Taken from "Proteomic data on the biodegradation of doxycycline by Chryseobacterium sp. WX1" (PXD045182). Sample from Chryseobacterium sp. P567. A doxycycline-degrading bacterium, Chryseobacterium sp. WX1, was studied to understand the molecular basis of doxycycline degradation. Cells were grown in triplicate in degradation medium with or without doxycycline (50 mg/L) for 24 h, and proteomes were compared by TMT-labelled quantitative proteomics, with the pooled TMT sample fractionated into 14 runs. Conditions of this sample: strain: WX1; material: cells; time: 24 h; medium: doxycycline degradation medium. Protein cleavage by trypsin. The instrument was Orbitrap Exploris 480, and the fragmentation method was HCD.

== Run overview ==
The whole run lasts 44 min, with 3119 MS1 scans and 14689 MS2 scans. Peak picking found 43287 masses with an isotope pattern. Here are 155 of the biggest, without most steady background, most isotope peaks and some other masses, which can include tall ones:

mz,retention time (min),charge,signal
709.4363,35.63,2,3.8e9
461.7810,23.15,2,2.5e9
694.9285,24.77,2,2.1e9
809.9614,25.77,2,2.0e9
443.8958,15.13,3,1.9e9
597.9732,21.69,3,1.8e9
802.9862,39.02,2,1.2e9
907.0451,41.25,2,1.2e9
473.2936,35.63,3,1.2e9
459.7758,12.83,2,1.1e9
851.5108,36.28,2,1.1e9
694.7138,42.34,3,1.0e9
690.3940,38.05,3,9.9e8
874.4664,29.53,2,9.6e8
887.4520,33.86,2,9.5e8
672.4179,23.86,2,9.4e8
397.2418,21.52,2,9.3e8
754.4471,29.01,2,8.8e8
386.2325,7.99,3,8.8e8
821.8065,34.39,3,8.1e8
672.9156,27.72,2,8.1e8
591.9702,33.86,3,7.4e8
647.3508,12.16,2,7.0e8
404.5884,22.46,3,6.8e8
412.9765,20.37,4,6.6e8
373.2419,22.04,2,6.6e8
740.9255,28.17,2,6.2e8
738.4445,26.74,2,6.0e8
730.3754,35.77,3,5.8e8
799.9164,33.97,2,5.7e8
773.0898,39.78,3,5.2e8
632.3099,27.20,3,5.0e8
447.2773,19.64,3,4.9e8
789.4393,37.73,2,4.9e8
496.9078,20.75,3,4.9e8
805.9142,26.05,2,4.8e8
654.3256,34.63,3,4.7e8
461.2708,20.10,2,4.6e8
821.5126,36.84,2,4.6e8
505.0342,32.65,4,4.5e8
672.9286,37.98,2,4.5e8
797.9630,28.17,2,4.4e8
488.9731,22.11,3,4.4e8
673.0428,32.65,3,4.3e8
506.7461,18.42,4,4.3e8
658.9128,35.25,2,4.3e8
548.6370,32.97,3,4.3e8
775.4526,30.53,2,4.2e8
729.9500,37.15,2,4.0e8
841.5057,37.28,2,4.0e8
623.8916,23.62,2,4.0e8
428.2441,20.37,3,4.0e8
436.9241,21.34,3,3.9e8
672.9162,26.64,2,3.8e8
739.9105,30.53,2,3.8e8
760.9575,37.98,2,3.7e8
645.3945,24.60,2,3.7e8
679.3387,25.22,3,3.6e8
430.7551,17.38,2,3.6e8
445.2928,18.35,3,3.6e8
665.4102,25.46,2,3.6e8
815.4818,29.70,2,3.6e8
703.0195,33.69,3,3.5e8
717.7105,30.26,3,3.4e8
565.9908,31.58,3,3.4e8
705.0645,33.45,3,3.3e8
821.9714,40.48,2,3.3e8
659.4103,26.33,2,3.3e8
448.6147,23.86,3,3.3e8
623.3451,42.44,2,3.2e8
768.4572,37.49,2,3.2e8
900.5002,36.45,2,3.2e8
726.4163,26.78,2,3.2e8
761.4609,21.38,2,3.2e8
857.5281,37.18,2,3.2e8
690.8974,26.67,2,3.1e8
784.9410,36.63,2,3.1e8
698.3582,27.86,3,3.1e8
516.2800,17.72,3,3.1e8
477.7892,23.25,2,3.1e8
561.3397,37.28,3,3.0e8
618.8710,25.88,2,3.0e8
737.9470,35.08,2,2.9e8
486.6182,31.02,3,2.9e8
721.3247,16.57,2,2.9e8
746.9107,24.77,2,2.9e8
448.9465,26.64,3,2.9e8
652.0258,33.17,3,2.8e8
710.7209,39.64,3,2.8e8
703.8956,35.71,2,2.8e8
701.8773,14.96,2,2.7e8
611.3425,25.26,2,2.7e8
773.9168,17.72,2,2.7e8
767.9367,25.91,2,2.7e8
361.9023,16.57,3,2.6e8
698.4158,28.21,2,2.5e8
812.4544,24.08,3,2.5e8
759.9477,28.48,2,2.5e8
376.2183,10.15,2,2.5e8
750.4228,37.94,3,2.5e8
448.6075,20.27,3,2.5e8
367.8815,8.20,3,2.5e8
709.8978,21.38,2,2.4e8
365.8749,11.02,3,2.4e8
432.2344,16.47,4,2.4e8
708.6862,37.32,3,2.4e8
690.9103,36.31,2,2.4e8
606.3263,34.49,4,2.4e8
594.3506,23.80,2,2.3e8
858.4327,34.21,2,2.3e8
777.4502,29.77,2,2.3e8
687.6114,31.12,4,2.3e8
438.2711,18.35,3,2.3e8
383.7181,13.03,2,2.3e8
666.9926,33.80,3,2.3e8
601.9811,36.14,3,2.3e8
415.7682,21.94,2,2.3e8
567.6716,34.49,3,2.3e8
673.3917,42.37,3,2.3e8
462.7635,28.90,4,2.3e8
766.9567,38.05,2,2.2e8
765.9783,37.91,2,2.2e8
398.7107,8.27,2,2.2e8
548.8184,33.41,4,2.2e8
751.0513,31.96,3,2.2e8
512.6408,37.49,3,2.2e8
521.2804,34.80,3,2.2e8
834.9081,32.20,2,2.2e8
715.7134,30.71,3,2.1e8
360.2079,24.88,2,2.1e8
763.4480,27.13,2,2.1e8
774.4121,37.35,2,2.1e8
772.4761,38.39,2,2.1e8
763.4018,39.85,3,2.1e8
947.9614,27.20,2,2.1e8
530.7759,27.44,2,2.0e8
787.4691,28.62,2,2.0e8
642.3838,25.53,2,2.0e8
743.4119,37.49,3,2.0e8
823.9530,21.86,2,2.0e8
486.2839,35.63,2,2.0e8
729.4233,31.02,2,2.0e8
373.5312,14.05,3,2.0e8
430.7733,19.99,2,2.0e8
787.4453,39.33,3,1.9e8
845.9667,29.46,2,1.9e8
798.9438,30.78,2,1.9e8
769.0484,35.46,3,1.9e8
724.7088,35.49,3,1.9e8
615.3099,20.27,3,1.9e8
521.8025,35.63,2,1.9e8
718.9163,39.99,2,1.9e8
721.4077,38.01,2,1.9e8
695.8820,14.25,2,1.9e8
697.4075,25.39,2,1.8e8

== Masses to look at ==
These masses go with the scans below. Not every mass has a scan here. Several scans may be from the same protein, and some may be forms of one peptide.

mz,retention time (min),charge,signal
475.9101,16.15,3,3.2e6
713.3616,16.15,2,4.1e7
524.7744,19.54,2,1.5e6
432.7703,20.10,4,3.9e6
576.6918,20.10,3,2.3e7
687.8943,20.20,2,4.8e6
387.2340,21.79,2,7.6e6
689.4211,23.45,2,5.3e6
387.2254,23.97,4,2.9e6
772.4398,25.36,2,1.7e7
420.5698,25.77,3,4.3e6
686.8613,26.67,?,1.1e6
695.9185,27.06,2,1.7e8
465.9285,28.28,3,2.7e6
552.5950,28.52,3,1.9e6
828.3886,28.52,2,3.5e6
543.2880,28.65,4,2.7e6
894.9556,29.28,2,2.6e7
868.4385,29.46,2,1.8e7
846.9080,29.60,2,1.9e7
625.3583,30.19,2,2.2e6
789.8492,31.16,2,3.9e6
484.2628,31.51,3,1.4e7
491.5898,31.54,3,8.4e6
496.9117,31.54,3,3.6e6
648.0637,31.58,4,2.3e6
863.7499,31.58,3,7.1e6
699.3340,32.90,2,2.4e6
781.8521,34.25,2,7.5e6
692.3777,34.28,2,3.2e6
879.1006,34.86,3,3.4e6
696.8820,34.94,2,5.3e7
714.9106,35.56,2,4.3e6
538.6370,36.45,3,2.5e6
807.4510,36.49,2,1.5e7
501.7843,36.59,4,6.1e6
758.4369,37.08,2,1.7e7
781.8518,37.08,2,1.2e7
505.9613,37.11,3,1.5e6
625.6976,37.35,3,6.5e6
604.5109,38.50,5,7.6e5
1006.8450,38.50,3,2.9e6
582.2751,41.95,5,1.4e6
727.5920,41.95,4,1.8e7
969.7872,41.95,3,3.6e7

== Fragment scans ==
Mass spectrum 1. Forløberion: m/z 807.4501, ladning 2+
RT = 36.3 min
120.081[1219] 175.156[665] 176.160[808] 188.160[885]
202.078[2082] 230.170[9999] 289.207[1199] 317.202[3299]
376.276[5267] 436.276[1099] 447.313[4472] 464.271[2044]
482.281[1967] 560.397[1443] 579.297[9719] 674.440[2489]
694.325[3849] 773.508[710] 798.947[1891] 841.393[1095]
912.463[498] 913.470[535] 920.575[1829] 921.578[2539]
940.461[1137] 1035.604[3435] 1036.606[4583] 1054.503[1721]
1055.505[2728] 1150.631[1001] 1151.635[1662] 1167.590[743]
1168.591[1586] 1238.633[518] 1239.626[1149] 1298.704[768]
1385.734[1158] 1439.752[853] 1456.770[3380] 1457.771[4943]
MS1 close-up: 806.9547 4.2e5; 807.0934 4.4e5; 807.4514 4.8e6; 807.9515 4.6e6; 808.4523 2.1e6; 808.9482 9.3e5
Sequence: (+229.16)-SFN(+0.98)DFVNIAK(+229.16), 99%
Source protein: Periplasmic chaperone PpiD (EU348_13335, A0A411DP82, Chryseobacterium indologenes)
Matched peaks: immonium F = 120.081, tag ion = 230.170, a1 = 289.207, b1 = 317.202, y1 = 376.276, a2 = 436.276, y2 = 447.313, b2 = 464.271, y3 = 560.397, b3 = 579.297, y4 = 674.440, b4 = 694.325, y5 = 773.508, b5 = 841.393, a6 = 912.463, a6 M+1 = 913.470, y6 = 920.575, b6 = 940.461, y7 = 1035.604, b7 = 1054.503, y8 = 1150.631, b8 = 1167.590, b9 = 1238.633

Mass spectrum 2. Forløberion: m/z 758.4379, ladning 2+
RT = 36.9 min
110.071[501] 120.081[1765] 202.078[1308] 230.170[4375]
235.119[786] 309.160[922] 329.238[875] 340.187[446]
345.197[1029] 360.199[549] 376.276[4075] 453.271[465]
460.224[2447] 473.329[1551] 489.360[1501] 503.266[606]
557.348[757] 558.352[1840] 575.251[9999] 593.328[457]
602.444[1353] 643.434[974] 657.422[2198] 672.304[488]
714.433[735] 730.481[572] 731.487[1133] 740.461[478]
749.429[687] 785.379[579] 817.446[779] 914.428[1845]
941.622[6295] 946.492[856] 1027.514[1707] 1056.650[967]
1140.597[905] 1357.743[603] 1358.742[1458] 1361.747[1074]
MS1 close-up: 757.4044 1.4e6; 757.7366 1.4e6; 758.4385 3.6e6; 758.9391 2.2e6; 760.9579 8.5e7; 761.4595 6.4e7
Sequence: (+229.16)-N(+0.98)DDPIELIK(+229.16), 99%
Source protein: Pyruvate dehydrogenase E1 component subunit alpha (pdhA, A0A411DTJ5, Chryseobacterium indologenes)
Matched peaks: tag ion = 230.170, int(PIE) = 340.187, b1 = 345.197, y1 = 376.276, int(PIEL) = 453.271, b2 = 460.224, y2 = 489.360, b3 = 575.251, y3 = 602.444, b4 = 672.304, y4 = 731.487, precursor-H2O++ = 749.429, b6 = 914.428, y6 = 941.622, b7 = 1027.514, y7 = 1056.650, b8 = 1140.597

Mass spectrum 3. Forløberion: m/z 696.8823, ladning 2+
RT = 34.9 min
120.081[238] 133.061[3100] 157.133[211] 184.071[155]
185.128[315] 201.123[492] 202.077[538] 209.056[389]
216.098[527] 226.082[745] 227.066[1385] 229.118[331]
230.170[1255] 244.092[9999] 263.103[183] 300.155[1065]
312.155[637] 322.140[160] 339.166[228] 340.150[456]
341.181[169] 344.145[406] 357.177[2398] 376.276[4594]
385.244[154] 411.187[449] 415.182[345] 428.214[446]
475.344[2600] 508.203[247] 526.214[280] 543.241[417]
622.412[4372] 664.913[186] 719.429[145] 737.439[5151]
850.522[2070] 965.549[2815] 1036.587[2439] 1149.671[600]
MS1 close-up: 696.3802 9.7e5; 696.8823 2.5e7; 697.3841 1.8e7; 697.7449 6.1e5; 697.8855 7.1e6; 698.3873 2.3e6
Sequence: DQLADIDFVK(+229.16), 99%
Source protein: Periplasmic chaperone PpiD (EU348_13335, A0A411DP82, Chryseobacterium indologenes)
Matched peaks: immonium F = 120.081, int(LA-CO) = 157.133, int(LA) = 185.128, int(DI-CO) = 201.123, a2 = 216.098, b2-H2O = 226.082, b2-NH3 = 227.066, int(DI) = 229.118, tag ion = 230.170, b2 = 244.092, int(DF) = 263.103, int(LAD) = 300.155, b3-H2O = 339.166, b3-NH3 = 340.150, int(DID) = 344.145, b3 = 357.177, y1 = 376.276, b4-NH3 = 411.187, int(ADID) = 415.182, b4 = 428.214, y2 = 475.344, b5-NH3 = 526.214, b5 = 543.241, y3 = 622.412, y4-H2O = 719.429, y4 = 737.439, y5 = 850.522, y6 = 965.549, y7 = 1036.587, y8 = 1149.671

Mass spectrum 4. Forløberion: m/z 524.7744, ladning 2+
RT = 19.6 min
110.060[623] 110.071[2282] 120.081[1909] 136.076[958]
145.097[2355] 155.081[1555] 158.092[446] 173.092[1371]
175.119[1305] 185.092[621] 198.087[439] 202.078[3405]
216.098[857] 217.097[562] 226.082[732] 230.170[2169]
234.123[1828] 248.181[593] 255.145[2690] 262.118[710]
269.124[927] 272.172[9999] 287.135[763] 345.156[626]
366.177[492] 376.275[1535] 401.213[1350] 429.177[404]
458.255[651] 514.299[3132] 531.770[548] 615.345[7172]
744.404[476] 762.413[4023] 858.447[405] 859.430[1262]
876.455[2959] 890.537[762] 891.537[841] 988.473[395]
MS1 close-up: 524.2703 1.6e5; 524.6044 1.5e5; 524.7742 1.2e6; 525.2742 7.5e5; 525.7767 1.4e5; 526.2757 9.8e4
Sequence: ATNFTIEPR, 99%
Source protein: DUF3575 domain-containing protein (EG352_12100, A0AAD0YW10, Chryseobacterium indologenes)
Matched peaks: immonium F = 120.081, a2 = 145.097, b2-H2O = 155.081, y1-NH3 = 158.092, b2 = 173.092, y1 = 175.119, int(TN-H2O) = 198.087, int(TN) = 216.098, int(NF-CO) = 234.123, y2-NH3 = 255.145, int(NF) = 262.118, b3-H2O = 269.124, y2 = 272.172, b3 = 287.135, y3 = 401.213, y4 = 514.299, y5 = 615.345, y6-H2O = 744.404, y6 = 762.413, y7-H2O = 858.447, y7-NH3 = 859.430, y7 = 876.455

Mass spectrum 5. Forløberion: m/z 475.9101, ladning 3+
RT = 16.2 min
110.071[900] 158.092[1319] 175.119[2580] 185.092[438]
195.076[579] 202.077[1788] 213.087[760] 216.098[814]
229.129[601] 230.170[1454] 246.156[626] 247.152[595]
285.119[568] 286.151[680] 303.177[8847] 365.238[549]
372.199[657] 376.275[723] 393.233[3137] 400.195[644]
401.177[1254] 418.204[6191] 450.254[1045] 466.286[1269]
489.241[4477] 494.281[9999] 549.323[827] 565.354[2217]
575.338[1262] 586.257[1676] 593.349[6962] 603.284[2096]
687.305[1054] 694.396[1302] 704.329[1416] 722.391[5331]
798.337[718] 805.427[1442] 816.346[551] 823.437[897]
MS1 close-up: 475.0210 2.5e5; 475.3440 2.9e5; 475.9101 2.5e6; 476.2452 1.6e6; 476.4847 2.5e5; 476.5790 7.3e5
Sequence: (+229.16)-YTVETDANGAR, 99%
Source protein: DUF3575 domain-containing protein (EG352_12100, A0AAD0YW10, Chryseobacterium indologenes)
Matched peaks: y1-NH3 = 158.092, y1 = 175.119, y2-NH3 = 229.129, tag ion = 230.170, y2 = 246.156, y3-NH3 = 286.151, y3 = 303.177, a1 = 365.238, b1 = 393.233, y4-NH3 = 400.195, a2 = 466.286, b2 = 494.281, a3 = 565.354, b3-H2O = 575.338, y6-NH3 = 586.257, b3 = 593.349, y6 = 603.284, y7-NH3 = 687.305, a4 = 694.396, y7 = 704.329, b4 = 722.391, b5-H2O = 805.427, y8-NH3 = 816.346, b5 = 823.437

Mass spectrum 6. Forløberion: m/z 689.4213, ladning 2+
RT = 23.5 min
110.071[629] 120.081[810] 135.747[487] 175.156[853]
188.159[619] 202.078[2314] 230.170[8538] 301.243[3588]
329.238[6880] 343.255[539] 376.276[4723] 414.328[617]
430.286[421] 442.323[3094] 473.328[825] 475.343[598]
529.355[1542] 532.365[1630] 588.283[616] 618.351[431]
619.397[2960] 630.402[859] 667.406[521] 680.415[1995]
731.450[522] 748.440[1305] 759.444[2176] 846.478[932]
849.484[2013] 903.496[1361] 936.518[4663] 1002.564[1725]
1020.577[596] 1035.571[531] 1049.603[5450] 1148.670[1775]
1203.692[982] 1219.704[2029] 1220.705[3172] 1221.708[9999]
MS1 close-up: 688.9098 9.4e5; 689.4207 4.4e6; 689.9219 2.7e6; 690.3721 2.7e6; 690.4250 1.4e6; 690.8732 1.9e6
Sequence: (+229.16)-VISTESGVK(+229.16), 99%
Source protein: T9SS type A sorting domain-containing protein (EU348_01575, A0A411DHQ3, Chryseobacterium indologenes)
Matched peaks: tag ion = 230.170, a1 = 301.243, b1 = 329.238, y1 = 376.276, a2 = 414.328, b2 = 442.323, y2 = 475.343, b3 = 529.355, y3 = 532.365, y4 = 619.397, b4 = 630.402, precursor-H2O++ = 680.415, a5 = 731.450, y5 = 748.440, b5 = 759.444, b6 = 846.478, y6 = 849.484, b7 = 903.496, y7 = 936.518, b8 = 1002.564, y8 = 1049.603

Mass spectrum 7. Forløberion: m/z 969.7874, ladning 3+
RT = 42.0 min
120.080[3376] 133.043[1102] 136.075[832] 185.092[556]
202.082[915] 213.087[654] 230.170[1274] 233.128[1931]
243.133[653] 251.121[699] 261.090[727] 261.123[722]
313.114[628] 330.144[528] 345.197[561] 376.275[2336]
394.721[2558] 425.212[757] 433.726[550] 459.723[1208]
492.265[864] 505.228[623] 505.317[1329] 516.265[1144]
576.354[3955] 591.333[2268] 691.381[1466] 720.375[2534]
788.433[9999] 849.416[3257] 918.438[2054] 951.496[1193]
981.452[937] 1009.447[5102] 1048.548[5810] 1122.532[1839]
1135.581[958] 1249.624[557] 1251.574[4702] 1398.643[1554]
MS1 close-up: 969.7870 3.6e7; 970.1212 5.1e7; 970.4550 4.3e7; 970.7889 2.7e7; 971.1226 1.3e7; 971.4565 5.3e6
Sequence: (+229.16)-DFVEEC(+57.02)IEFMENSPYPDAEK(+229.16), 99%
Source protein: Pyruvate dehydrogenase E1 component subunit alpha (pdhA, A0A411DTJ5, Chryseobacterium indologenes)
Matched peaks: immonium F = 120.080, immonium C(cam) = 133.043, immonium Y = 136.075, int(SP) = 185.092, int(NS) = 202.082, int(PD) = 213.087, tag ion = 230.170, int(PY-CO) = 233.128, int(IE) = 243.133, int(ME) = 261.090, int(PY) = 261.123, b1 = 345.197, y1 = 376.275, y5++ = 394.721, b2 = 492.265, int(FVEE) = 505.228, y2 = 505.317, y7-NH3++ = 516.265, y3 = 576.354, b3 = 591.333, y4 = 691.381, b4 = 720.375, y5 = 788.433, b5 = 849.416, y6 = 951.496, a6 = 981.452, b6 = 1009.447, y7 = 1048.548, b7 = 1122.532, y8 = 1135.581, y9 = 1249.624, b8 = 1251.574, b9 = 1398.643

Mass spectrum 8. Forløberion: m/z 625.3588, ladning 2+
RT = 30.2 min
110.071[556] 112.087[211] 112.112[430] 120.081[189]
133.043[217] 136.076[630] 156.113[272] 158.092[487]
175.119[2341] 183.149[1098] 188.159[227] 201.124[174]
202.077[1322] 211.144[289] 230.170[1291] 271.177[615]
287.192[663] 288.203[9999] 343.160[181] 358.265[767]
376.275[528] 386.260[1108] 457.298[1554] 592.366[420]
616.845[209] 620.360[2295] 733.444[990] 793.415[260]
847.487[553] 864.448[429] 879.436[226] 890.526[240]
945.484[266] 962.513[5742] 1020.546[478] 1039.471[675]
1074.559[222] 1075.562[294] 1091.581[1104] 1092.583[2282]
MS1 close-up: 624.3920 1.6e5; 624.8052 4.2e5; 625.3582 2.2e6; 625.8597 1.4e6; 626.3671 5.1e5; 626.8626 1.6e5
Sequence: (+229.16)-GVAYLNDIR, 99%
Source protein: Dihydropteroate synthase (sul2, A0A411DI98, Chryseobacterium indologenes)
Matched peaks: immonium R-NH3 = 112.087, immonium Y = 136.076, y1-NH3 = 158.092, y1 = 175.119, tag ion = 230.170, y2-NH3 = 271.177, b1 = 287.192, y2 = 288.203, int(LND) = 343.160, a2 = 358.265, b2 = 386.260, b3 = 457.298, a4 = 592.366, precursor-NH3++ = 616.845, b4 = 620.360, b5 = 733.444, y6 = 793.415, b6 = 847.487, y7 = 864.448, b7-NH3 = 945.484, b7 = 962.513

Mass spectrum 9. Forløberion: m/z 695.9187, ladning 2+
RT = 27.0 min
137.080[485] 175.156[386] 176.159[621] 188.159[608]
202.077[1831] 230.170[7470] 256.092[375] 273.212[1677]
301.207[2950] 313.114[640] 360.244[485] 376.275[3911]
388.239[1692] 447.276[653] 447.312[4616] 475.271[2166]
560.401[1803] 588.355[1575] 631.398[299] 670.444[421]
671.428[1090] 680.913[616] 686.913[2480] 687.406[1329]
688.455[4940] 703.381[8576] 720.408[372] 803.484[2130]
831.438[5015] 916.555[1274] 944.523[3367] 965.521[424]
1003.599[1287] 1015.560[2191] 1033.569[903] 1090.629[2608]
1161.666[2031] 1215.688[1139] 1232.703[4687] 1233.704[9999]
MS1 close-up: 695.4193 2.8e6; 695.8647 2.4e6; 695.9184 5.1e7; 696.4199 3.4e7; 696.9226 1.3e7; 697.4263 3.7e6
Sequence: (+229.16)-ASSLDQIAK(+229.16), 99%
Source protein: Periplasmic chaperone PpiD (EU348_13335, A0A411DP82, Chryseobacterium indologenes)
Matched peaks: tag ion = 230.170, a1 = 273.212, b1 = 301.207, a2 = 360.244, y1 = 376.275, b2 = 388.239, a3 = 447.276, y2 = 447.312, b3 = 475.271, y3 = 560.401, b4 = 588.355, y4-H2O = 670.444, y4-NH3 = 671.428, precursor-H2O++ = 686.913, precursor-NH3++ = 687.406, y4 = 688.455, b5 = 703.381, y5 = 803.484, b6 = 831.438, b7 = 944.523, y7 = 1003.599, b8 = 1015.560, y8 = 1090.629

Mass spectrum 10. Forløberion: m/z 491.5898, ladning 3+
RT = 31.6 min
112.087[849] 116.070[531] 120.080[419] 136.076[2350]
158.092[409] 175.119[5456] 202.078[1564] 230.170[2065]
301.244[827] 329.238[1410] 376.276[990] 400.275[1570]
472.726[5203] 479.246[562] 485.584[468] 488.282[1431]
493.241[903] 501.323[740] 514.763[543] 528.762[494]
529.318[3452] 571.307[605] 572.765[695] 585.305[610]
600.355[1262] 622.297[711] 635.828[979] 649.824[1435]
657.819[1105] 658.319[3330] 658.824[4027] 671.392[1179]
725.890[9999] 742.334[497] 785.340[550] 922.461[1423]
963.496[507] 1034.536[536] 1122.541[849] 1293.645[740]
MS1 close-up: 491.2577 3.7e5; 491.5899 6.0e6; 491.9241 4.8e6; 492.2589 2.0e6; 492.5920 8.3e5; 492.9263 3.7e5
Sequence: (+229.16)-VAEAAYEAIER with a sodium ion in place of a proton (+21.982 Da); the site is not settled, 90%
Source protein: Pyruvate dehydrogenase E1 component subunit alpha (pdhA, A0A411DTJ5, Chryseobacterium indologenes)
Matched peaks: immonium R-NH3 = 112.087, immonium Y = 136.076, y1-NH3 = 158.092, y1 = 175.119, tag ion = 230.170, a1 = 301.244, b1 = 329.238, b2 = 400.275, y8++ = 472.726, precursor-H2O+++ = 485.584, y4 = 488.282, a3 = 501.323, b3 = 529.318, y10++ = 572.765, b4 = 600.355, b5 = 671.392, y6-NH3 = 785.340

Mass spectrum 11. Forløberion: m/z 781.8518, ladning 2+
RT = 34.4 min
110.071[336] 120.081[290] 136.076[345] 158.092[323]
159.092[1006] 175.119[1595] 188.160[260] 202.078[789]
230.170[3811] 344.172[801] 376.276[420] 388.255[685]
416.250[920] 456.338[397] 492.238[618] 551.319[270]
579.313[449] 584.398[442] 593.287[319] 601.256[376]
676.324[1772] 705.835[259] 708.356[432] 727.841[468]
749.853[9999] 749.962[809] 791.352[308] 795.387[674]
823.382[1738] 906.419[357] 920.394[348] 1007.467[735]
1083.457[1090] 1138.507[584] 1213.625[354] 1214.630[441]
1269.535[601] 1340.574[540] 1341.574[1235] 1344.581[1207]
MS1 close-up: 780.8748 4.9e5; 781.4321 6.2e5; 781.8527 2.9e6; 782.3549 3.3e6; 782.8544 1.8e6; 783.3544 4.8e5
Sequence: (+229.16)-WYEDM(+15.99)TMWR, 99%
Source protein: Pyruvate dehydrogenase E1 component subunit alpha (pdhA, A0A411DTJ5, Chryseobacterium indologenes)
Matched peaks: immonium Y = 136.076, y1-NH3 = 158.092, immonium W = 159.092, y1 = 175.119, tag ion = 230.170, y2-NH3 = 344.172, a1 = 388.255, b1 = 416.250, y3 = 492.238, a2 = 551.319, b2 = 579.313, y4 = 593.287, y5-CH4SO = 676.324, b3 = 708.356, precursor-CH4SO++ = 749.853, y6-CH4SO = 791.352, a4 = 795.387, b4 = 823.382, b5-CH4SO = 906.419, y7-CH4SO = 920.394, b6-CH4SO = 1007.467, y8-CH4SO = 1083.457, b7-CH4SO = 1138.507

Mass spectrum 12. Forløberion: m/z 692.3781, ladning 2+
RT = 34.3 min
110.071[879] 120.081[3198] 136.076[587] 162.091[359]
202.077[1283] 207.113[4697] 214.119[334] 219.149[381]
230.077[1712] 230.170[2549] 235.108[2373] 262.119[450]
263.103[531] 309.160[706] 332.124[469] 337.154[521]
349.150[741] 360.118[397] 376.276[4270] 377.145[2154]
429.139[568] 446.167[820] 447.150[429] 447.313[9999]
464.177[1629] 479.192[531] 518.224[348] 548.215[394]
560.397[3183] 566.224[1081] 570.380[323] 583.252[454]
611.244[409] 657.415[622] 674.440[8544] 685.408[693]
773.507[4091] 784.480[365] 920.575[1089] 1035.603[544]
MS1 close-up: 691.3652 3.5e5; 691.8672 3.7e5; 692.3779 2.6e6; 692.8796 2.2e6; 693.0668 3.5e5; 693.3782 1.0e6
Compared with scan 1, this peptide measures about 230.14 Da lighter. Recurring here: that scan's y1, y2, y3, y4, y5, y6 and y7. Shifted by that mass: scan 1's b3 to 349.150, b4 to 464.177, b5 to 611.244.
Sequence: SFNDFVNIAK(+229.16), 99%
Source protein: Periplasmic chaperone PpiD (EU348_13335, A0A411DP82, Chryseobacterium indologenes)
Matched peaks: immonium F = 120.081, a2 = 207.113, int(VN) = 214.119, int(ND) = 230.077, tag ion = 230.170, b2 = 235.108, int(FN) = 262.119, int(DF) = 263.103, b3-NH3 = 332.124, b3 = 349.150, y1 = 376.276, int(FND) = 377.145, b4-H2O = 446.167, b4-NH3 = 447.150, y2 = 447.313, b4 = 464.177, y3 = 560.397, a5 = 583.252, b5 = 611.244, y4-NH3 = 657.415, y4 = 674.440, y5 = 773.507, y6 = 920.575, y7 = 1035.603

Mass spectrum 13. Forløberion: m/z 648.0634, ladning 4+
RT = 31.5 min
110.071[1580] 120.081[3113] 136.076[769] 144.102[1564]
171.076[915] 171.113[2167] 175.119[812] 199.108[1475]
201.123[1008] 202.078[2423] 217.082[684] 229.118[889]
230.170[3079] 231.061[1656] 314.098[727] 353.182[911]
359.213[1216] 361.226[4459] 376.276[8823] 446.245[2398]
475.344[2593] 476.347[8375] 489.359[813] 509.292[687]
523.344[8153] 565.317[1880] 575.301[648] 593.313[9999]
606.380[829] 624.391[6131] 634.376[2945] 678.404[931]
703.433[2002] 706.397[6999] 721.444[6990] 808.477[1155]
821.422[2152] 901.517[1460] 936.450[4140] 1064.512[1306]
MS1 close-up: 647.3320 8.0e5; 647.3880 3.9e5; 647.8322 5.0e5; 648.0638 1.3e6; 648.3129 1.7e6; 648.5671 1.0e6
Sequence: (+229.16)-ESFIN(+0.98)DQNNGTDDTSPTFK(+229.16), 98%
Source protein: TraR/DksA family transcriptional regulator (EG352_13465, A0A1Z3W5J0, Chryseobacterium indologenes)
Matched peaks: immonium F = 120.081, int(PT-CO) = 171.113, int(PT) = 199.108, int(IN(+0.98)-CO) = 201.123, int(TD) = 217.082, int(IN(+0.98)) = 229.118, tag ion = 230.170, int(N(+0.98)D) = 231.061, b1 = 359.213, y4++ = 361.226, y1 = 376.276, b2 = 446.245, y2 = 523.344, a3 = 565.317, b3-H2O = 575.301, b3 = 593.313, y3-H2O = 606.380, y3 = 624.391, a4 = 678.404, y4-H2O = 703.433, b4 = 706.397, y4 = 721.444, y5 = 808.477, b5 = 821.422, b6 = 936.450, b7 = 1064.512

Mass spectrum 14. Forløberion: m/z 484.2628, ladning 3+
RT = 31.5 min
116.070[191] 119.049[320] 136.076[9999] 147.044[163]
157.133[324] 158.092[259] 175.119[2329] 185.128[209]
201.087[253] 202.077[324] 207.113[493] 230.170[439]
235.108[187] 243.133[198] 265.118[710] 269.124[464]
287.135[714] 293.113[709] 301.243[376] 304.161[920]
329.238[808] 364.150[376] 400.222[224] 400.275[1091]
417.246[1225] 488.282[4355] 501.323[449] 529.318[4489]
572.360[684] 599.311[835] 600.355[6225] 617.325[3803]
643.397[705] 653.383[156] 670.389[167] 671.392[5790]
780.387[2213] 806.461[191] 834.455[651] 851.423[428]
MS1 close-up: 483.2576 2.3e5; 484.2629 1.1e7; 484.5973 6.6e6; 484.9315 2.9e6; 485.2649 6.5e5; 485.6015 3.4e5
Against scan 10, the neutral mass is about 21.98 Da lighter. Shared peaks include scan 10's b1, b2, b3, b4, b5, y1 and y4.
Sequence: (+229.16)-VAEAAYEAIER, 99%
Source protein: Pyruvate dehydrogenase E1 component subunit alpha (pdhA, A0A411DTJ5, Chryseobacterium indologenes)
Matched peaks: immonium Y = 136.076, int(AI-CO) = 157.133, y1-NH3 = 158.092, y1 = 175.119, int(AI) = 185.128, int(AE) = 201.087, int(AY-CO) = 207.113, tag ion = 230.170, int(AY) = 235.108, int(IE) = 243.133, int(YE-CO) = 265.118, y2-NH3 = 287.135, int(YE) = 293.113, a1 = 301.243, y2 = 304.161, b1 = 329.238, int(AYE) = 364.150, y3-NH3 = 400.222, b2 = 400.275, y3 = 417.246, y4 = 488.282, a3 = 501.323, b3 = 529.318, a4 = 572.360, y5-H2O = 599.311, b4 = 600.355, y5 = 617.325, a5 = 643.397, b5-H2O = 653.383, b5 = 671.392, y6 = 780.387, a6 = 806.461, b6 = 834.455, y7 = 851.423

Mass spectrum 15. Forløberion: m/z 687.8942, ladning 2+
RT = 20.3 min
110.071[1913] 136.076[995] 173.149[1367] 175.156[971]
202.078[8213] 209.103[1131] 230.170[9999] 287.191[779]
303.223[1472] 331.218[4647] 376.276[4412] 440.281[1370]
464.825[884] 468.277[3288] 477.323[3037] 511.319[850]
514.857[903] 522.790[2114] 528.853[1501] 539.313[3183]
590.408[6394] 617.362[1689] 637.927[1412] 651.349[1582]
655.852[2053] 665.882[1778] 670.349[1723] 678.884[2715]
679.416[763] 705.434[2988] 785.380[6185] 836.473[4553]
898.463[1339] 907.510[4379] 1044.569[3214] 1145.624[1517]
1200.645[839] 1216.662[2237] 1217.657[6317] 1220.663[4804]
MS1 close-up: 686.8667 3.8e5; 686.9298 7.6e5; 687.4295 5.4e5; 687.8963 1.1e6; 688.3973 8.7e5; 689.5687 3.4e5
Sequence: (+229.16)-THAMDLTK(+229.16), 99%
Source protein: Pyruvate dehydrogenase E1 component subunit alpha (pdhA, A0A411DTJ5, Chryseobacterium indologenes)
Matched peaks: immonium H = 110.071, int(HA) = 209.103, tag ion = 230.170, a1 = 303.223, b1 = 331.218, y1 = 376.276, a2 = 440.281, b2 = 468.277, y2 = 477.323, a3 = 511.319, y7++ = 522.790, b3 = 539.313, y3 = 590.408, b4 = 670.349, precursor-H2O++ = 678.884, y4 = 705.434, b5 = 785.380, y5 = 836.473, b6 = 898.463, y6 = 907.510, y7 = 1044.569

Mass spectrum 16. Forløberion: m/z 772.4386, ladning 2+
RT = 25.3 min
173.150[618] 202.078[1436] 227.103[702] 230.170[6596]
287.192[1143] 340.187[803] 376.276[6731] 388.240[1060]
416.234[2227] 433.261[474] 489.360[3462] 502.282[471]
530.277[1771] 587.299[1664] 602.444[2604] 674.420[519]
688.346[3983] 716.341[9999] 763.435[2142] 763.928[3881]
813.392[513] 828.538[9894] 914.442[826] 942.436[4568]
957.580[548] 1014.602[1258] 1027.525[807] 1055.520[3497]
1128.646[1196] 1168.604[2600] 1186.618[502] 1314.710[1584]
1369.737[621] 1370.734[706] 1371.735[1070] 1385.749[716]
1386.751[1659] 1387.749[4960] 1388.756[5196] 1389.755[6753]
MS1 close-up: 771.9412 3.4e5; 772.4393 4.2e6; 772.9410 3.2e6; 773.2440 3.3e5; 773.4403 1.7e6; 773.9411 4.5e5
Sequence: (+229.16)-GENGEPELIK(+229.16), 99%
Source protein: succinate dehydrogenase (EU348_04610, A0A411DJG2, Chryseobacterium indologenes)
Matched peaks: int(EP) = 227.103, tag ion = 230.170, b1 = 287.192, int(PEL) = 340.187, y1 = 376.276, a2 = 388.240, b2 = 416.234, y2 = 489.360, a3 = 502.282, b3 = 530.277, b4 = 587.299, y3 = 602.444, a5 = 688.346, b5 = 716.341, precursor-H2O++ = 763.435, precursor-NH3++ = 763.928, b6 = 813.392, y5 = 828.538, a7 = 914.442, b7 = 942.436, y6 = 957.580, y7 = 1014.602, a8 = 1027.525, b8 = 1055.520, y8 = 1128.646, b9 = 1168.604

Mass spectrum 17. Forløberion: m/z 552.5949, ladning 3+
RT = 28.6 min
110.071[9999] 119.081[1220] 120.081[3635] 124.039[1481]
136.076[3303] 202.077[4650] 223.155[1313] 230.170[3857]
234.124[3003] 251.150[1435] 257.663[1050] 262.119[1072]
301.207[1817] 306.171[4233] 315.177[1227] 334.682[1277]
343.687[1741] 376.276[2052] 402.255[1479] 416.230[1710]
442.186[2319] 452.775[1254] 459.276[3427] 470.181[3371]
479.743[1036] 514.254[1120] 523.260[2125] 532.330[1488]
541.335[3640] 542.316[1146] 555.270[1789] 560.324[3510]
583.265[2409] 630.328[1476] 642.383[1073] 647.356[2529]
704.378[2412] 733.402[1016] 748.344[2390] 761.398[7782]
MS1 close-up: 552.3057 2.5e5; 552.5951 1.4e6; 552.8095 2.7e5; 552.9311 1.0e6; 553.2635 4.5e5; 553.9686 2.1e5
Sequence: (+229.16)-ATGTSGGM(+15.99)GGSMHIF, 95%
Source protein: Pyruvate dehydrogenase E1 component subunit alpha (pdhA, A0A411DTJ5, Chryseobacterium indologenes)
Matched peaks: immonium H = 110.071, immonium F = 120.081, int(HI-CO) = 223.155, tag ion = 230.170, int(HI) = 251.150, b1 = 301.207, b2 = 402.255, y3 = 416.230, b3 = 459.276, a4 = 532.330, b4-H2O = 542.316, b4 = 560.324, b5 = 647.356, b6 = 704.378, a7 = 733.402, y7 = 748.344, b7 = 761.398

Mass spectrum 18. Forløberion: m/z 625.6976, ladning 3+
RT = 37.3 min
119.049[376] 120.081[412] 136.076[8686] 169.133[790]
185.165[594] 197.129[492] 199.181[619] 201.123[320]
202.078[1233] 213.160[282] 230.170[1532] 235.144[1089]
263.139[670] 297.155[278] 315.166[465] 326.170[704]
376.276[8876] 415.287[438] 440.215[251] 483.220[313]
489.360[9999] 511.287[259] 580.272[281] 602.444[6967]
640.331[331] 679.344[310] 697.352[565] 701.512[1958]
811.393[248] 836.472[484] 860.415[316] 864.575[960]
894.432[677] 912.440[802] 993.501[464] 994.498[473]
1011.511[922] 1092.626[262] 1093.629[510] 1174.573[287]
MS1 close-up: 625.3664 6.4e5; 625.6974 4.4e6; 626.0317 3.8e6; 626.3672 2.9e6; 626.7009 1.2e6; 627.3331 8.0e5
Sequence: LSNPVEGGTGVYVLIK(+229.16), 99%
Source protein: Periplasmic chaperone PpiD (EU348_13335, A0A411DP82, Chryseobacterium indologenes)
Matched peaks: immonium Y = 136.076, int(PV-CO) = 169.133, int(VL-CO) = 185.165, int(PV) = 197.129, b2 = 201.123, int(VL) = 213.160, tag ion = 230.170, int(VY-CO) = 235.144, int(VY) = 263.139, b3-H2O = 297.155, b3 = 315.166, int(PVE) = 326.170, y1 = 376.276, int(NPVE) = 440.215, y2 = 489.360, b5 = 511.287, y3 = 602.444, b6 = 640.331, b7-H2O = 679.344, b7 = 697.352, y4 = 701.512, y5 = 864.575, b10-H2O = 894.432, b10 = 912.440, b11-H2O = 993.501, b11-H2O M+1 = 994.498, b11 = 1011.511, b12 = 1174.573

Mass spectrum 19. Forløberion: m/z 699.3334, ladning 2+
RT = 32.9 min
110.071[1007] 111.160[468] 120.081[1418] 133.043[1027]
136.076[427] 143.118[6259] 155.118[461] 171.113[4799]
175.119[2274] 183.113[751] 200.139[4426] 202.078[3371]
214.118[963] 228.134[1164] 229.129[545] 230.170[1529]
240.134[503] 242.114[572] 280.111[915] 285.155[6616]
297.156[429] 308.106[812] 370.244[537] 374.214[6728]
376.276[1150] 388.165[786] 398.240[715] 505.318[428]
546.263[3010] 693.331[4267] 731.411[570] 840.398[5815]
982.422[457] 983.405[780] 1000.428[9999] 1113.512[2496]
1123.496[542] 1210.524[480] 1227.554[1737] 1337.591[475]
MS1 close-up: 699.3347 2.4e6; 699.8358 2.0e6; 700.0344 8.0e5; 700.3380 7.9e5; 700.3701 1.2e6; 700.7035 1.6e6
Sequence: AVNIC(+57.02)FFGDGAAR, 99%
Source protein: Pyruvate dehydrogenase E1 component subunit alpha (pdhA, A0A411DTJ5, Chryseobacterium indologenes)
Matched peaks: immonium F = 120.081, immonium C(cam) = 133.043, a2 = 143.118, b2 = 171.113, y1 = 175.119, int(NI-CO) = 200.139, int(VN) = 214.118, int(NI) = 228.134, y2-NH3 = 229.129, int(C(+57.02)F-CO) = 280.111, b3 = 285.155, int(C(+57.02)F) = 308.106, a4 = 370.244, y4 = 374.214, int(NIC(+57.02)) = 388.165, b4 = 398.240, y6 = 546.263, y7 = 693.331, y8 = 840.398, y9-H2O = 982.422, y9-NH3 = 983.405, y9 = 1000.428, y10 = 1113.512, y11-NH3 = 1210.524, y11 = 1227.554

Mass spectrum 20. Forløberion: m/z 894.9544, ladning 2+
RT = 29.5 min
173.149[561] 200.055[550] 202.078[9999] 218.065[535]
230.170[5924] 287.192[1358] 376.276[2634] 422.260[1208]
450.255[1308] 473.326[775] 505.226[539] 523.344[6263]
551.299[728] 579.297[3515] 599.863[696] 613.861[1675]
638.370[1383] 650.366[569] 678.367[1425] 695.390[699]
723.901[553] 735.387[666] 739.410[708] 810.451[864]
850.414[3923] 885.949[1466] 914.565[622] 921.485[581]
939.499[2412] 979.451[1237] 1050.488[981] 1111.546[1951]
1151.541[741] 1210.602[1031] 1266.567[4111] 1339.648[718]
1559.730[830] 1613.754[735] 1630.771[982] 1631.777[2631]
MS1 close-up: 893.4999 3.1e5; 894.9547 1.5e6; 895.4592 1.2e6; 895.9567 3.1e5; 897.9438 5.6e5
Sequence: (+229.16)-GYEVGDEATDFK(+229.16), 99%
Source protein: Redoxin (AOB46_14665, A0A0N0IVK5, Chryseobacterium indologenes)
Matched peaks: tag ion = 230.170, b1 = 287.192, y1 = 376.276, a2 = 422.260, b2 = 450.255, y2 = 523.344, a3 = 551.299, b3 = 579.297, y3 = 638.370, a4 = 650.366, b4 = 678.367, b5 = 735.387, y4 = 739.410, y5 = 810.451, b6 = 850.414, precursor-H2O++ = 885.949, y6-H2O = 921.485, y6 = 939.499, b7 = 979.451, b8 = 1050.488, y8 = 1111.546, b9 = 1151.541, y9 = 1210.602, b10 = 1266.567, y10 = 1339.648

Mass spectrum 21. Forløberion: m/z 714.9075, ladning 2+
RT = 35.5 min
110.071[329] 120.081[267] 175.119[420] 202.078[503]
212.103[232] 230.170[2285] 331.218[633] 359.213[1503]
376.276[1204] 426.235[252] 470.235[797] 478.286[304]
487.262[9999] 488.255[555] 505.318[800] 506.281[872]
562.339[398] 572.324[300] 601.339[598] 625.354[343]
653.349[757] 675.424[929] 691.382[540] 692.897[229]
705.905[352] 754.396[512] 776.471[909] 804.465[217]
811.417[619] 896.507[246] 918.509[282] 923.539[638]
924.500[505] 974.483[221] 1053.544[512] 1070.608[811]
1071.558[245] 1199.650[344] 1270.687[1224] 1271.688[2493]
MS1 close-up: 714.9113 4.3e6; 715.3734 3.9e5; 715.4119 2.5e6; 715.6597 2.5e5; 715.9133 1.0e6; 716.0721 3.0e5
Sequence: (+229.16)-EFFTGIEK(+229.16), 95%
Source protein: Xylose isomerase (xylA, A0A411DSX0, Chryseobacterium indologenes)
Matched peaks: immonium F = 120.081, tag ion = 230.170, a1 = 331.218, b1 = 359.213, y1 = 376.276, a2 = 478.286, y2 = 505.318, b2 = 506.281, a3 = 625.354, b3 = 653.349, y4 = 675.424, precursor-H2O++ = 705.905, b4 = 754.396, y5 = 776.471, b5 = 811.417, a6 = 896.507, y6 = 923.539, b6 = 924.500, b7 = 1053.544, y7 = 1070.608

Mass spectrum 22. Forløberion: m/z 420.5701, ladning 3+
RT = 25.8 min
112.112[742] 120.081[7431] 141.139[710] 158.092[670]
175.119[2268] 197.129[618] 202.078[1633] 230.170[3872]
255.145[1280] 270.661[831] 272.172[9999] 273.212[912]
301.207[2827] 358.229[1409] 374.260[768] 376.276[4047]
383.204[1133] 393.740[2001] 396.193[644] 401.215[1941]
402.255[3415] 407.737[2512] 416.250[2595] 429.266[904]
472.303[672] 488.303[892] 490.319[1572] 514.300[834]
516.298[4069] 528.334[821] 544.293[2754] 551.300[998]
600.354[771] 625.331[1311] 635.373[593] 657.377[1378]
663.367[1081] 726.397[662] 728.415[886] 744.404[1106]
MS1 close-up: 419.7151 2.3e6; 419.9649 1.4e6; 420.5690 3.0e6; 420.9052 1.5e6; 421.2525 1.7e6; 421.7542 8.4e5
Relative to scan 4, the neutral mass is about 211.15 Da heavier. Shared peaks include that scan's y1, y2, y3 and y4.
Sequence: (+229.16)-ATNFT(-18.01)IEPR, 90%
Source protein: DUF3575 domain-containing protein (EG352_12100, A0AAD0YW10, Chryseobacterium indologenes)
Matched peaks: immonium F = 120.081, y1-NH3 = 158.092, y1 = 175.119, int(T(-18.01)I) = 197.129, tag ion = 230.170, y2-NH3 = 255.145, y2 = 272.172, a1 = 273.212, b1 = 301.207, a2 = 374.260, y3-H2O = 383.204, y3 = 401.215, b2 = 402.255, a3 = 488.303, y4 = 514.300, b3 = 516.298, a4 = 635.373, b4 = 663.367, y6-H2O = 726.397, y6 = 744.404

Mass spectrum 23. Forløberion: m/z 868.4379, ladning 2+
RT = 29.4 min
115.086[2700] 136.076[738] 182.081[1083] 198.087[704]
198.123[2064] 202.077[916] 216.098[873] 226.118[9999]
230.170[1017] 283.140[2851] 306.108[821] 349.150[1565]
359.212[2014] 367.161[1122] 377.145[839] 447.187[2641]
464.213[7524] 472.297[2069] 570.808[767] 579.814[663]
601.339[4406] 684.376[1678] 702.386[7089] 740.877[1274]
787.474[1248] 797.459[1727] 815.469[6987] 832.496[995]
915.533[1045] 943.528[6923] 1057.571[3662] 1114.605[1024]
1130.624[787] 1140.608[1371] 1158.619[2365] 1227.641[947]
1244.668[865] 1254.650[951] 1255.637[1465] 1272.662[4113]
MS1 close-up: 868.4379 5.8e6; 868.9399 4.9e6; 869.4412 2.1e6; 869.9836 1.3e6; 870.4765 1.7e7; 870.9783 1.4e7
Sequence: (+229.16)-EIETLQNTNPQGY, 99%
Source protein: Periplasmic chaperone PpiD (EU348_13335, A0A411DP82, Chryseobacterium indologenes)
Matched peaks: immonium Y = 136.076, y1 = 182.081, int(NT-H2O) = 198.087, int(PQ-CO) = 198.123, int(NT) = 216.098, int(PQ) = 226.118, tag ion = 230.170, int(PQG) = 283.140, y3-H2O = 349.150, b1 = 359.212, y3 = 367.161, y4-NH3 = 447.187, y4 = 464.213, b2 = 472.297, b3 = 601.339, b4-H2O = 684.376, b4 = 702.386, a5 = 787.474, b5-H2O = 797.459, b5 = 815.469, a6 = 915.533, b6 = 943.528, b7 = 1057.571, a8 = 1130.624, b8-H2O = 1140.608, b8 = 1158.619, a9 = 1244.668, b9-H2O = 1254.650, b9-NH3 = 1255.637, b9 = 1272.662

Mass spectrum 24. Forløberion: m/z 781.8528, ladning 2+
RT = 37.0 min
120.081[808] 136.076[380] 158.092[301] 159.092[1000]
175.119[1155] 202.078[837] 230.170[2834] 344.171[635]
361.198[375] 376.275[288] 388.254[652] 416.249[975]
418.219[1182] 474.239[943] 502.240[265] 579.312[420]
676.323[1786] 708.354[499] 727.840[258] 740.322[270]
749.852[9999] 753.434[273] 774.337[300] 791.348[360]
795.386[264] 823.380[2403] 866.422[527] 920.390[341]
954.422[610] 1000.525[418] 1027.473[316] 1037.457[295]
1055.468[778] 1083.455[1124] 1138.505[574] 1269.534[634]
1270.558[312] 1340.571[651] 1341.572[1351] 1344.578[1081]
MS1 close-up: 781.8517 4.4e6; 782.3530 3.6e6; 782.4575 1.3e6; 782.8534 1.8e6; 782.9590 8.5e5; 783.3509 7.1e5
Same precursor as scan 11, but 3 min later. A modification may sit on another residue here, which would move the fragments between the two sites. The peaks in common include scan 11's b1, b2, b3, b4 and y1.
Sequence: (+229.16)-WYEDMTM(+15.99)WR, 99%
Source protein: Pyruvate dehydrogenase E1 component subunit alpha (pdhA, A0A411DTJ5, Chryseobacterium indologenes)
Matched peaks: immonium Y = 136.076, y1-NH3 = 158.092, immonium W = 159.092, y1 = 175.119, tag ion = 230.170, y2-NH3 = 344.171, y2 = 361.198, a1 = 388.254, b1 = 416.249, b2 = 579.312, y5-CH4SO = 676.323, b3 = 708.354, y5 = 740.322, precursor-CH4SO++ = 749.852, y6-CH4SO = 791.348, a4 = 795.386, b4 = 823.380, y7-CH4SO = 920.390, b5 = 954.422, a6 = 1027.473, b6-H2O = 1037.457, b6 = 1055.468, y8-CH4SO = 1083.455, b7-CH4SO = 1138.505

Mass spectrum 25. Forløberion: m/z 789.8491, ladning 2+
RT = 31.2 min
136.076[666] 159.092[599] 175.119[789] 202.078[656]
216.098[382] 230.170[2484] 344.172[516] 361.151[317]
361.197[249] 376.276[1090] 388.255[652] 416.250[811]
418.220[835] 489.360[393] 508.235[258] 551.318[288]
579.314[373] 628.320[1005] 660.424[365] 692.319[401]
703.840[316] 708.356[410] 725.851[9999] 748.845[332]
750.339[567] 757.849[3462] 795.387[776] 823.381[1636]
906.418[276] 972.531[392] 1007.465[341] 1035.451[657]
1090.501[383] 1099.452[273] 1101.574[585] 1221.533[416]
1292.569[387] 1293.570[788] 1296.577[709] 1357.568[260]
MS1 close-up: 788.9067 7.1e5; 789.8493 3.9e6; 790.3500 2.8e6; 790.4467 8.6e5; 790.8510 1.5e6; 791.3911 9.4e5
Against scan 24, the neutral mass is about 15.99 Da heavier. Recurring here: that scan's b1, b2, b3, b4, y1 and y2.
Sequence: (+229.16)-WYEDM(+15.99)TM(+15.99)WR, 99%
Source protein: Pyruvate dehydrogenase E1 component subunit alpha (pdhA, A0A411DTJ5, Chryseobacterium indologenes)
Matched peaks: immonium Y = 136.076, immonium W = 159.092, y1 = 175.119, tag ion = 230.170, y2-NH3 = 344.172, y2 = 361.197, a1 = 388.255, b1 = 416.250, y3 = 508.235, a2 = 551.318, b2 = 579.314, y5-CH4SO = 692.319, b3 = 708.356, precursor-CH4SO++ = 757.849, a4 = 795.387, b4 = 823.381, b5-CH4SO = 906.418, b6-CH4SO = 1007.465, y8-CH4SO = 1099.452

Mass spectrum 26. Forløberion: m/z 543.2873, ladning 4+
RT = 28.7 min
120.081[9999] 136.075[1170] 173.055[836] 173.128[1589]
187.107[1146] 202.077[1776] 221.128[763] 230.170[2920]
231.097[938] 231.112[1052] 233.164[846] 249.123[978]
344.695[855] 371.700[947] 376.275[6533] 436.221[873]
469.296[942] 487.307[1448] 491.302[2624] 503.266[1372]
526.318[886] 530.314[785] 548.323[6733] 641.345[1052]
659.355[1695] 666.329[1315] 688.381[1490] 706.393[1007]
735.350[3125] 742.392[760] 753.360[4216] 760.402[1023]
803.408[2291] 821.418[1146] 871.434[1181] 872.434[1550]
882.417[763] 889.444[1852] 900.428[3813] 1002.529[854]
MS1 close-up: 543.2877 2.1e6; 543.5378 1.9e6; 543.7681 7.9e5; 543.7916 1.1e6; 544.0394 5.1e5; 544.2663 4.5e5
Sequence: EK(+229.16)GDTELFTVDGTGDK(+229.16), 99%
Source protein: Periplasmic chaperone PpiD (EU348_13335, A0A411DP82, Chryseobacterium indologenes)
Matched peaks: immonium F = 120.081, int(GD) = 173.055, int(FT-CO) = 221.128, tag ion = 230.170, int(TE) = 231.097, int(FT-H2O) = 231.112, int(FT) = 249.123, y5-H2O++ = 344.695, b5-H2O++ = 371.700, y1 = 376.275, b6-H2O++ = 436.221, b2-H2O = 469.296, b2 = 487.307, y2 = 491.302, b3-H2O = 526.318, y3-H2O = 530.314, y3 = 548.323, y10++ = 641.345, b4 = 659.355, y5-H2O = 688.381, y5 = 706.393, b5-H2O = 742.392, b5 = 760.402, y6-H2O = 803.408, y6 = 821.418, b6-H2O = 871.434, b6 = 889.444, b7 = 1002.529

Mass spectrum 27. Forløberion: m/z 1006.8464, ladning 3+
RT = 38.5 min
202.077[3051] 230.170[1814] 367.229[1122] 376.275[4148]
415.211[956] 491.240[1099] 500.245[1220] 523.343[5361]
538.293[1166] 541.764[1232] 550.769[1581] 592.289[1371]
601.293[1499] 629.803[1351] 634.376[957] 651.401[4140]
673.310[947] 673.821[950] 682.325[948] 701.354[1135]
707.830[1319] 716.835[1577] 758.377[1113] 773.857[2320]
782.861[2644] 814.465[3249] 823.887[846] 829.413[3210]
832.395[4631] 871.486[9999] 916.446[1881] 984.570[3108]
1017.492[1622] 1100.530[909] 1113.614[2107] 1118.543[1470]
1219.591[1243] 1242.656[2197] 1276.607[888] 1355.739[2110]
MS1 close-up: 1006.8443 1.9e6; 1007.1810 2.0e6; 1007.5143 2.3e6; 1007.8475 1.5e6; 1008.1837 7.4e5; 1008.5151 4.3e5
Sequence: (+229.16)-HGNYGASTTTGSSNVLEELGYQFK(+229.16), 99%
Source protein: Anthranilate phosphoribosyltransferase (trpD, A0AAD0YWZ3, Chryseobacterium indologenes)
Matched peaks: tag ion = 230.170, b1 = 367.229, y1 = 376.275, b6++ = 415.211, b8-H2O++ = 500.245, y2 = 523.343, b3 = 538.293, b9-H2O++ = 550.769, b10-H2O++ = 601.293, b11-H2O++ = 629.803, y3-NH3 = 634.376, y3 = 651.401, b12++ = 682.325, b4 = 701.354, b13-H2O++ = 716.835, b5 = 758.377, b14-H2O++ = 773.857, b14++ = 782.861, y4 = 814.465, b15-NH3++ = 823.887, b6 = 829.413, b15++ = 832.395, y5 = 871.486, b7 = 916.446, y6 = 984.570, b8 = 1017.492, b9-H2O = 1100.530, y7 = 1113.614, b9 = 1118.543, b10 = 1219.591, y8 = 1242.656, b11 = 1276.607, y9 = 1355.739

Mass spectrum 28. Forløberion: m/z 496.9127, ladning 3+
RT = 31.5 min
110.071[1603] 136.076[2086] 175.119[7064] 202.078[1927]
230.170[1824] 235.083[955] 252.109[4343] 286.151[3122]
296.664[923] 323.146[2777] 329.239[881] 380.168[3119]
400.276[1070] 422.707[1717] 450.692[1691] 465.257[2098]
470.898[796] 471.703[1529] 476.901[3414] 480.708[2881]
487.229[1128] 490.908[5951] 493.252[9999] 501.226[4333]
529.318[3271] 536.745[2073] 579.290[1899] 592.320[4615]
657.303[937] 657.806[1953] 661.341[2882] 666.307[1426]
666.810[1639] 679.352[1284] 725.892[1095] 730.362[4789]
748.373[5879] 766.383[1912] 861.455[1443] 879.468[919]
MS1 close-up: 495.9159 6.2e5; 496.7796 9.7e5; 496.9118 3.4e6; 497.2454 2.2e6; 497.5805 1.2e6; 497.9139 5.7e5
Sequence: unassigned

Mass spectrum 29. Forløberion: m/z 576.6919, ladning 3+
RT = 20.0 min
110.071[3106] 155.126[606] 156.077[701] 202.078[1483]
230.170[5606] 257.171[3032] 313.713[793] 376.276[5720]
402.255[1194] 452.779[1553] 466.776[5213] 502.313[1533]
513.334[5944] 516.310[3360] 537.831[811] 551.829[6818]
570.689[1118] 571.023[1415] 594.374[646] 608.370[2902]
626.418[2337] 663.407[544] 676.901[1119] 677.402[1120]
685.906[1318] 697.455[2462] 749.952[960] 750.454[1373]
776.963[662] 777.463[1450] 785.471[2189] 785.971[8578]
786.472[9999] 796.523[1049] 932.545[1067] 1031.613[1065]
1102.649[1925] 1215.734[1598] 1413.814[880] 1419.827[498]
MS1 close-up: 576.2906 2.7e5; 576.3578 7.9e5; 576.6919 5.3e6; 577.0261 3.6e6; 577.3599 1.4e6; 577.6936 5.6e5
Sequence: (+229.16)-SK(+229.16)EEVALHK(+229.16), 99%
Source protein: Pyruvate dehydrogenase E1 component subunit alpha (pdhA, A0A411DTJ5, Chryseobacterium indologenes)
Matched peaks: immonium H = 110.071, tag ion = 230.170, y2++ = 257.171, y3++ = 313.713, y1 = 376.276, b3++ = 402.255, b4++ = 466.776, y2 = 513.334, b5++ = 516.310, b6++ = 551.829, precursor-H2O+++ = 570.689, precursor-H2O+++ M+1 = 571.023, b7++ = 608.370, y3 = 626.418, b8++ = 676.901, b8++ M+1 = 677.402, y4 = 697.455, b3-NH3 = 786.472, y5 = 796.523, b4 = 932.545, b5 = 1031.613, b6 = 1102.649, b7 = 1215.734

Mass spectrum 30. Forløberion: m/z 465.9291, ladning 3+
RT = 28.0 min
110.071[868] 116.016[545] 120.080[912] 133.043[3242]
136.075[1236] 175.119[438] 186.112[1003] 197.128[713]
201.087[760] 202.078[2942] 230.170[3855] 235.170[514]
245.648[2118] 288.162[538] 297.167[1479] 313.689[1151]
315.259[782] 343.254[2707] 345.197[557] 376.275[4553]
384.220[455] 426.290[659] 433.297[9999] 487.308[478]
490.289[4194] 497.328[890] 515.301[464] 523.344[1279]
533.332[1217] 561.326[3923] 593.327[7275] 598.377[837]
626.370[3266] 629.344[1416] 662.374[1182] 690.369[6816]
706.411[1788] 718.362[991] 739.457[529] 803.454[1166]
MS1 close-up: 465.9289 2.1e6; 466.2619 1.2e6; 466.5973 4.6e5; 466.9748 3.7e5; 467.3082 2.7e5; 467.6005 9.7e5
Sequence: (+229.16)-IM(+15.99)AELC(+57.02)GK(+229.16), 99%
Source protein: Pyruvate dehydrogenase E1 component subunit alpha (pdhA, A0A411DTJ5, Chryseobacterium indologenes)
Matched peaks: immonium C(cam) = 133.043, int(AE) = 201.087, tag ion = 230.170, y3++ = 297.167, a1 = 315.259, b1 = 343.254, y4-NH3++ = 345.197, y1 = 376.275, b2-CH4SO = 426.290, y2 = 433.297, b2 = 490.289, b3-CH4SO = 497.328, a3 = 533.332, b3 = 561.326, y3 = 593.327, b4-CH4SO = 626.370, a4 = 662.374, b4 = 690.369, y4 = 706.411, b5-CH4SO = 739.457, b5 = 803.454

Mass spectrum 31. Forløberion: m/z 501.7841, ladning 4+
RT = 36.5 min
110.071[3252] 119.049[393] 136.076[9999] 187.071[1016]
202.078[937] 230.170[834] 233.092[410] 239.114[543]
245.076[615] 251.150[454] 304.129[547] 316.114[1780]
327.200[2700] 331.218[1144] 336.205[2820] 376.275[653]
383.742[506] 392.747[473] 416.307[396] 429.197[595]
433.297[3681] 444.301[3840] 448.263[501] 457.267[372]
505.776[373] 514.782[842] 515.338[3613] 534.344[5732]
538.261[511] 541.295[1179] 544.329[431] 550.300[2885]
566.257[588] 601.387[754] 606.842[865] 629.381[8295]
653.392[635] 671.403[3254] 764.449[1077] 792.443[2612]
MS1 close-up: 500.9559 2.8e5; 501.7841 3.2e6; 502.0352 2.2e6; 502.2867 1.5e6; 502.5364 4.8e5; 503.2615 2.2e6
Sequence: (+229.16)-TIANYLADEIHTGK(+229.16), 99%
Source protein: succinate dehydrogenase (EU348_04610, A0A411DJG2, Chryseobacterium indologenes)
Matched peaks: immonium H = 110.071, immonium Y = 136.076, int(AD) = 187.071, tag ion = 230.170, int(HT) = 239.114, int(DE) = 245.076, int(IH) = 251.150, int(ADE) = 316.114, y4-H2O++ = 327.200, b1 = 331.218, y4++ = 336.205, y1 = 376.275, y5-H2O++ = 383.742, y5++ = 392.747, a2 = 416.307, int(LADE) = 429.197, y2 = 433.297, b2 = 444.301, y6-H2O++ = 448.263, y6++ = 457.267, y7-H2O++ = 505.776, y7++ = 514.782, b3 = 515.338, y3 = 534.344, y8-H2O++ = 541.295, y8++ = 550.300, a4 = 601.387, y9++ = 606.842, b4 = 629.381, y4-H2O = 653.392, y4 = 671.403, a5 = 764.449, b5 = 792.443

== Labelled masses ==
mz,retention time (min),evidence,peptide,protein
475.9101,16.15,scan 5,(+229.16)-YTVETDANGAR,DUF3575 domain-containing protein (A0AAD0YW10)
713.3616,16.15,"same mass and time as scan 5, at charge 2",(+229.16)-YTVETDANGAR,DUF3575 domain-containing protein (A0AAD0YW10)
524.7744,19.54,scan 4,ATNFTIEPR,DUF3575 domain-containing protein (A0AAD0YW10)
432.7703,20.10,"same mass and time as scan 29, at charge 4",(+229.16)-SK(+229.16)EEVALHK(+229.16),pdhA
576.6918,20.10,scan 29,(+229.16)-SK(+229.16)EEVALHK(+229.16),pdhA
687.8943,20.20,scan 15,(+229.16)-THAMDLTK(+229.16),pdhA
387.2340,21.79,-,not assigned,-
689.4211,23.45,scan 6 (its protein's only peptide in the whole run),(+229.16)-VISTESGVK(+229.16),T9SS type A sorting domain-containing protein (A0A411DHQ3) (rests on one peptide)
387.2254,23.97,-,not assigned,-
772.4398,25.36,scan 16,(+229.16)-GENGEPELIK(+229.16),succinate dehydrogenase (A0A411DJG2)
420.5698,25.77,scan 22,(+229.16)-ATNFT(-18.01)IEPR,DUF3575 domain-containing protein (A0AAD0YW10)
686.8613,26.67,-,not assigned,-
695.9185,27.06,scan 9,(+229.16)-ASSLDQIAK(+229.16),Periplasmic chaperone PpiD (A0A411DP82)
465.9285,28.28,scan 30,(+229.16)-IM(+15.99)AELC(+57.02)GK(+229.16),pdhA
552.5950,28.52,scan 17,(+229.16)-ATGTSGGM(+15.99)GGSMHIF,pdhA
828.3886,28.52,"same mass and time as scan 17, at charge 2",(+229.16)-ATGTSGGM(+15.99)GGSMHIF,pdhA
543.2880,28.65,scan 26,EK(+229.16)GDTELFTVDGTGDK(+229.16),Periplasmic chaperone PpiD (A0A411DP82)
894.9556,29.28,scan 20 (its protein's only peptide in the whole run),(+229.16)-GYEVGDEATDFK(+229.16),Redoxin (A0A0N0IVK5) (rests on one peptide)
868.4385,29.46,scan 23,(+229.16)-EIETLQNTNPQGY,Periplasmic chaperone PpiD (A0A411DP82)
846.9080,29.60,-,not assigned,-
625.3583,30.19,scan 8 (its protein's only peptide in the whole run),(+229.16)-GVAYLNDIR,sul2 (rests on one peptide)
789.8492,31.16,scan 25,(+229.16)-WYEDM(+15.99)TM(+15.99)WR,pdhA
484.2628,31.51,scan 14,(+229.16)-VAEAAYEAIER,pdhA
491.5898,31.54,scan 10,"(+229.16)-VAEAAYEAIER and a sodium ion in place of a proton (+21.982 Da), position not fixed by the fragments",pdhA
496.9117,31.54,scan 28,not assigned,-
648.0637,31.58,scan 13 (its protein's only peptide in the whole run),(+229.16)-ESFIN(+0.98)DQNNGTDDTSPTFK(+229.16),TraR/DksA family transcriptional regulator (A0A1Z3W5J0) (rests on one peptide)
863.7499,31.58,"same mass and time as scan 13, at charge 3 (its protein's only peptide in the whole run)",(+229.16)-ESFIN(+0.98)DQNNGTDDTSPTFK(+229.16),TraR/DksA family transcriptional regulator (A0A1Z3W5J0) (rests on one peptide)
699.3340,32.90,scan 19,AVNIC(+57.02)FFGDGAAR,pdhA
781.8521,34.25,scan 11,(+229.16)-WYEDM(+15.99)TMWR,pdhA
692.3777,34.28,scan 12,SFNDFVNIAK(+229.16),Periplasmic chaperone PpiD (A0A411DP82)
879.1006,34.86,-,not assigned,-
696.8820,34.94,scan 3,DQLADIDFVK(+229.16),Periplasmic chaperone PpiD (A0A411DP82)
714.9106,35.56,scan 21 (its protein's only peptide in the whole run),(+229.16)-EFFTGIEK(+229.16),xylA (rests on one peptide)
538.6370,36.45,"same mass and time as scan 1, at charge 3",(+229.16)-SFN(+0.98)DFVNIAK(+229.16),Periplasmic chaperone PpiD (A0A411DP82)
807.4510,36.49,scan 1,(+229.16)-SFN(+0.98)DFVNIAK(+229.16),Periplasmic chaperone PpiD (A0A411DP82)
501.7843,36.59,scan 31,(+229.16)-TIANYLADEIHTGK(+229.16),succinate dehydrogenase (A0A411DJG2)
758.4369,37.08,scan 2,(+229.16)-N(+0.98)DDPIELIK(+229.16),pdhA
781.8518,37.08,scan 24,(+229.16)-WYEDMTM(+15.99)WR,pdhA
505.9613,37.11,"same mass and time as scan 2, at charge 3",(+229.16)-N(+0.98)DDPIELIK(+229.16),pdhA
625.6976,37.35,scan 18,LSNPVEGGTGVYVLIK(+229.16),Periplasmic chaperone PpiD (A0A411DP82)
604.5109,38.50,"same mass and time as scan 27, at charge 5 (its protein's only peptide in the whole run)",(+229.16)-HGNYGASTTTGSSNVLEELGYQFK(+229.16),trpD (rests on one peptide)
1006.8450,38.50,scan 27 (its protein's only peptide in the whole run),(+229.16)-HGNYGASTTTGSSNVLEELGYQFK(+229.16),trpD (rests on one peptide)
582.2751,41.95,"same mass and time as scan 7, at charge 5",(+229.16)-DFVEEC(+57.02)IEFMENSPYPDAEK(+229.16),pdhA
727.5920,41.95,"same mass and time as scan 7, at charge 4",(+229.16)-DFVEEC(+57.02)IEFMENSPYPDAEK(+229.16),pdhA
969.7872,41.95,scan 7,(+229.16)-DFVEEC(+57.02)IEFMENSPYPDAEK(+229.16),pdhA

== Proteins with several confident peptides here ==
- Scans 1, 3, 9, 12, 18, 23 and 26: 6 peptides of Periplasmic chaperone PpiD (EU348_13335, A0A411DP82, Chryseobacterium indologenes). These scans cover residues 138-150, 192-201, 490-499, 539-554, 599-607 and 645-660 of its 717 residues.
- Scans 2, 7, 10, 11, 14, 15, 17, 19, 24, 25, 29 and 30: 9 peptides of Pyruvate dehydrogenase E1 component subunit alpha (pdhA, A0A411DTJ5, Chryseobacterium indologenes). These scans cover residues 12-20, 53-60, 83-105, 139-151, 215-225, 255-272 and 295-314 of its 333 residues.
- Scans 4, 5 and 22: 2 peptides of DUF3575 domain-containing protein (EG352_12100, A0AAD0YW10, Chryseobacterium indologenes). These scans cover residues 92-100 and 220-230 of its 250 residues.
- Scans 16 and 31: 2 peptides of succinate dehydrogenase (EU348_04610, A0A411DJG2, Chryseobacterium indologenes). These scans cover residues 455-468 and 613-622 of its 638 residues.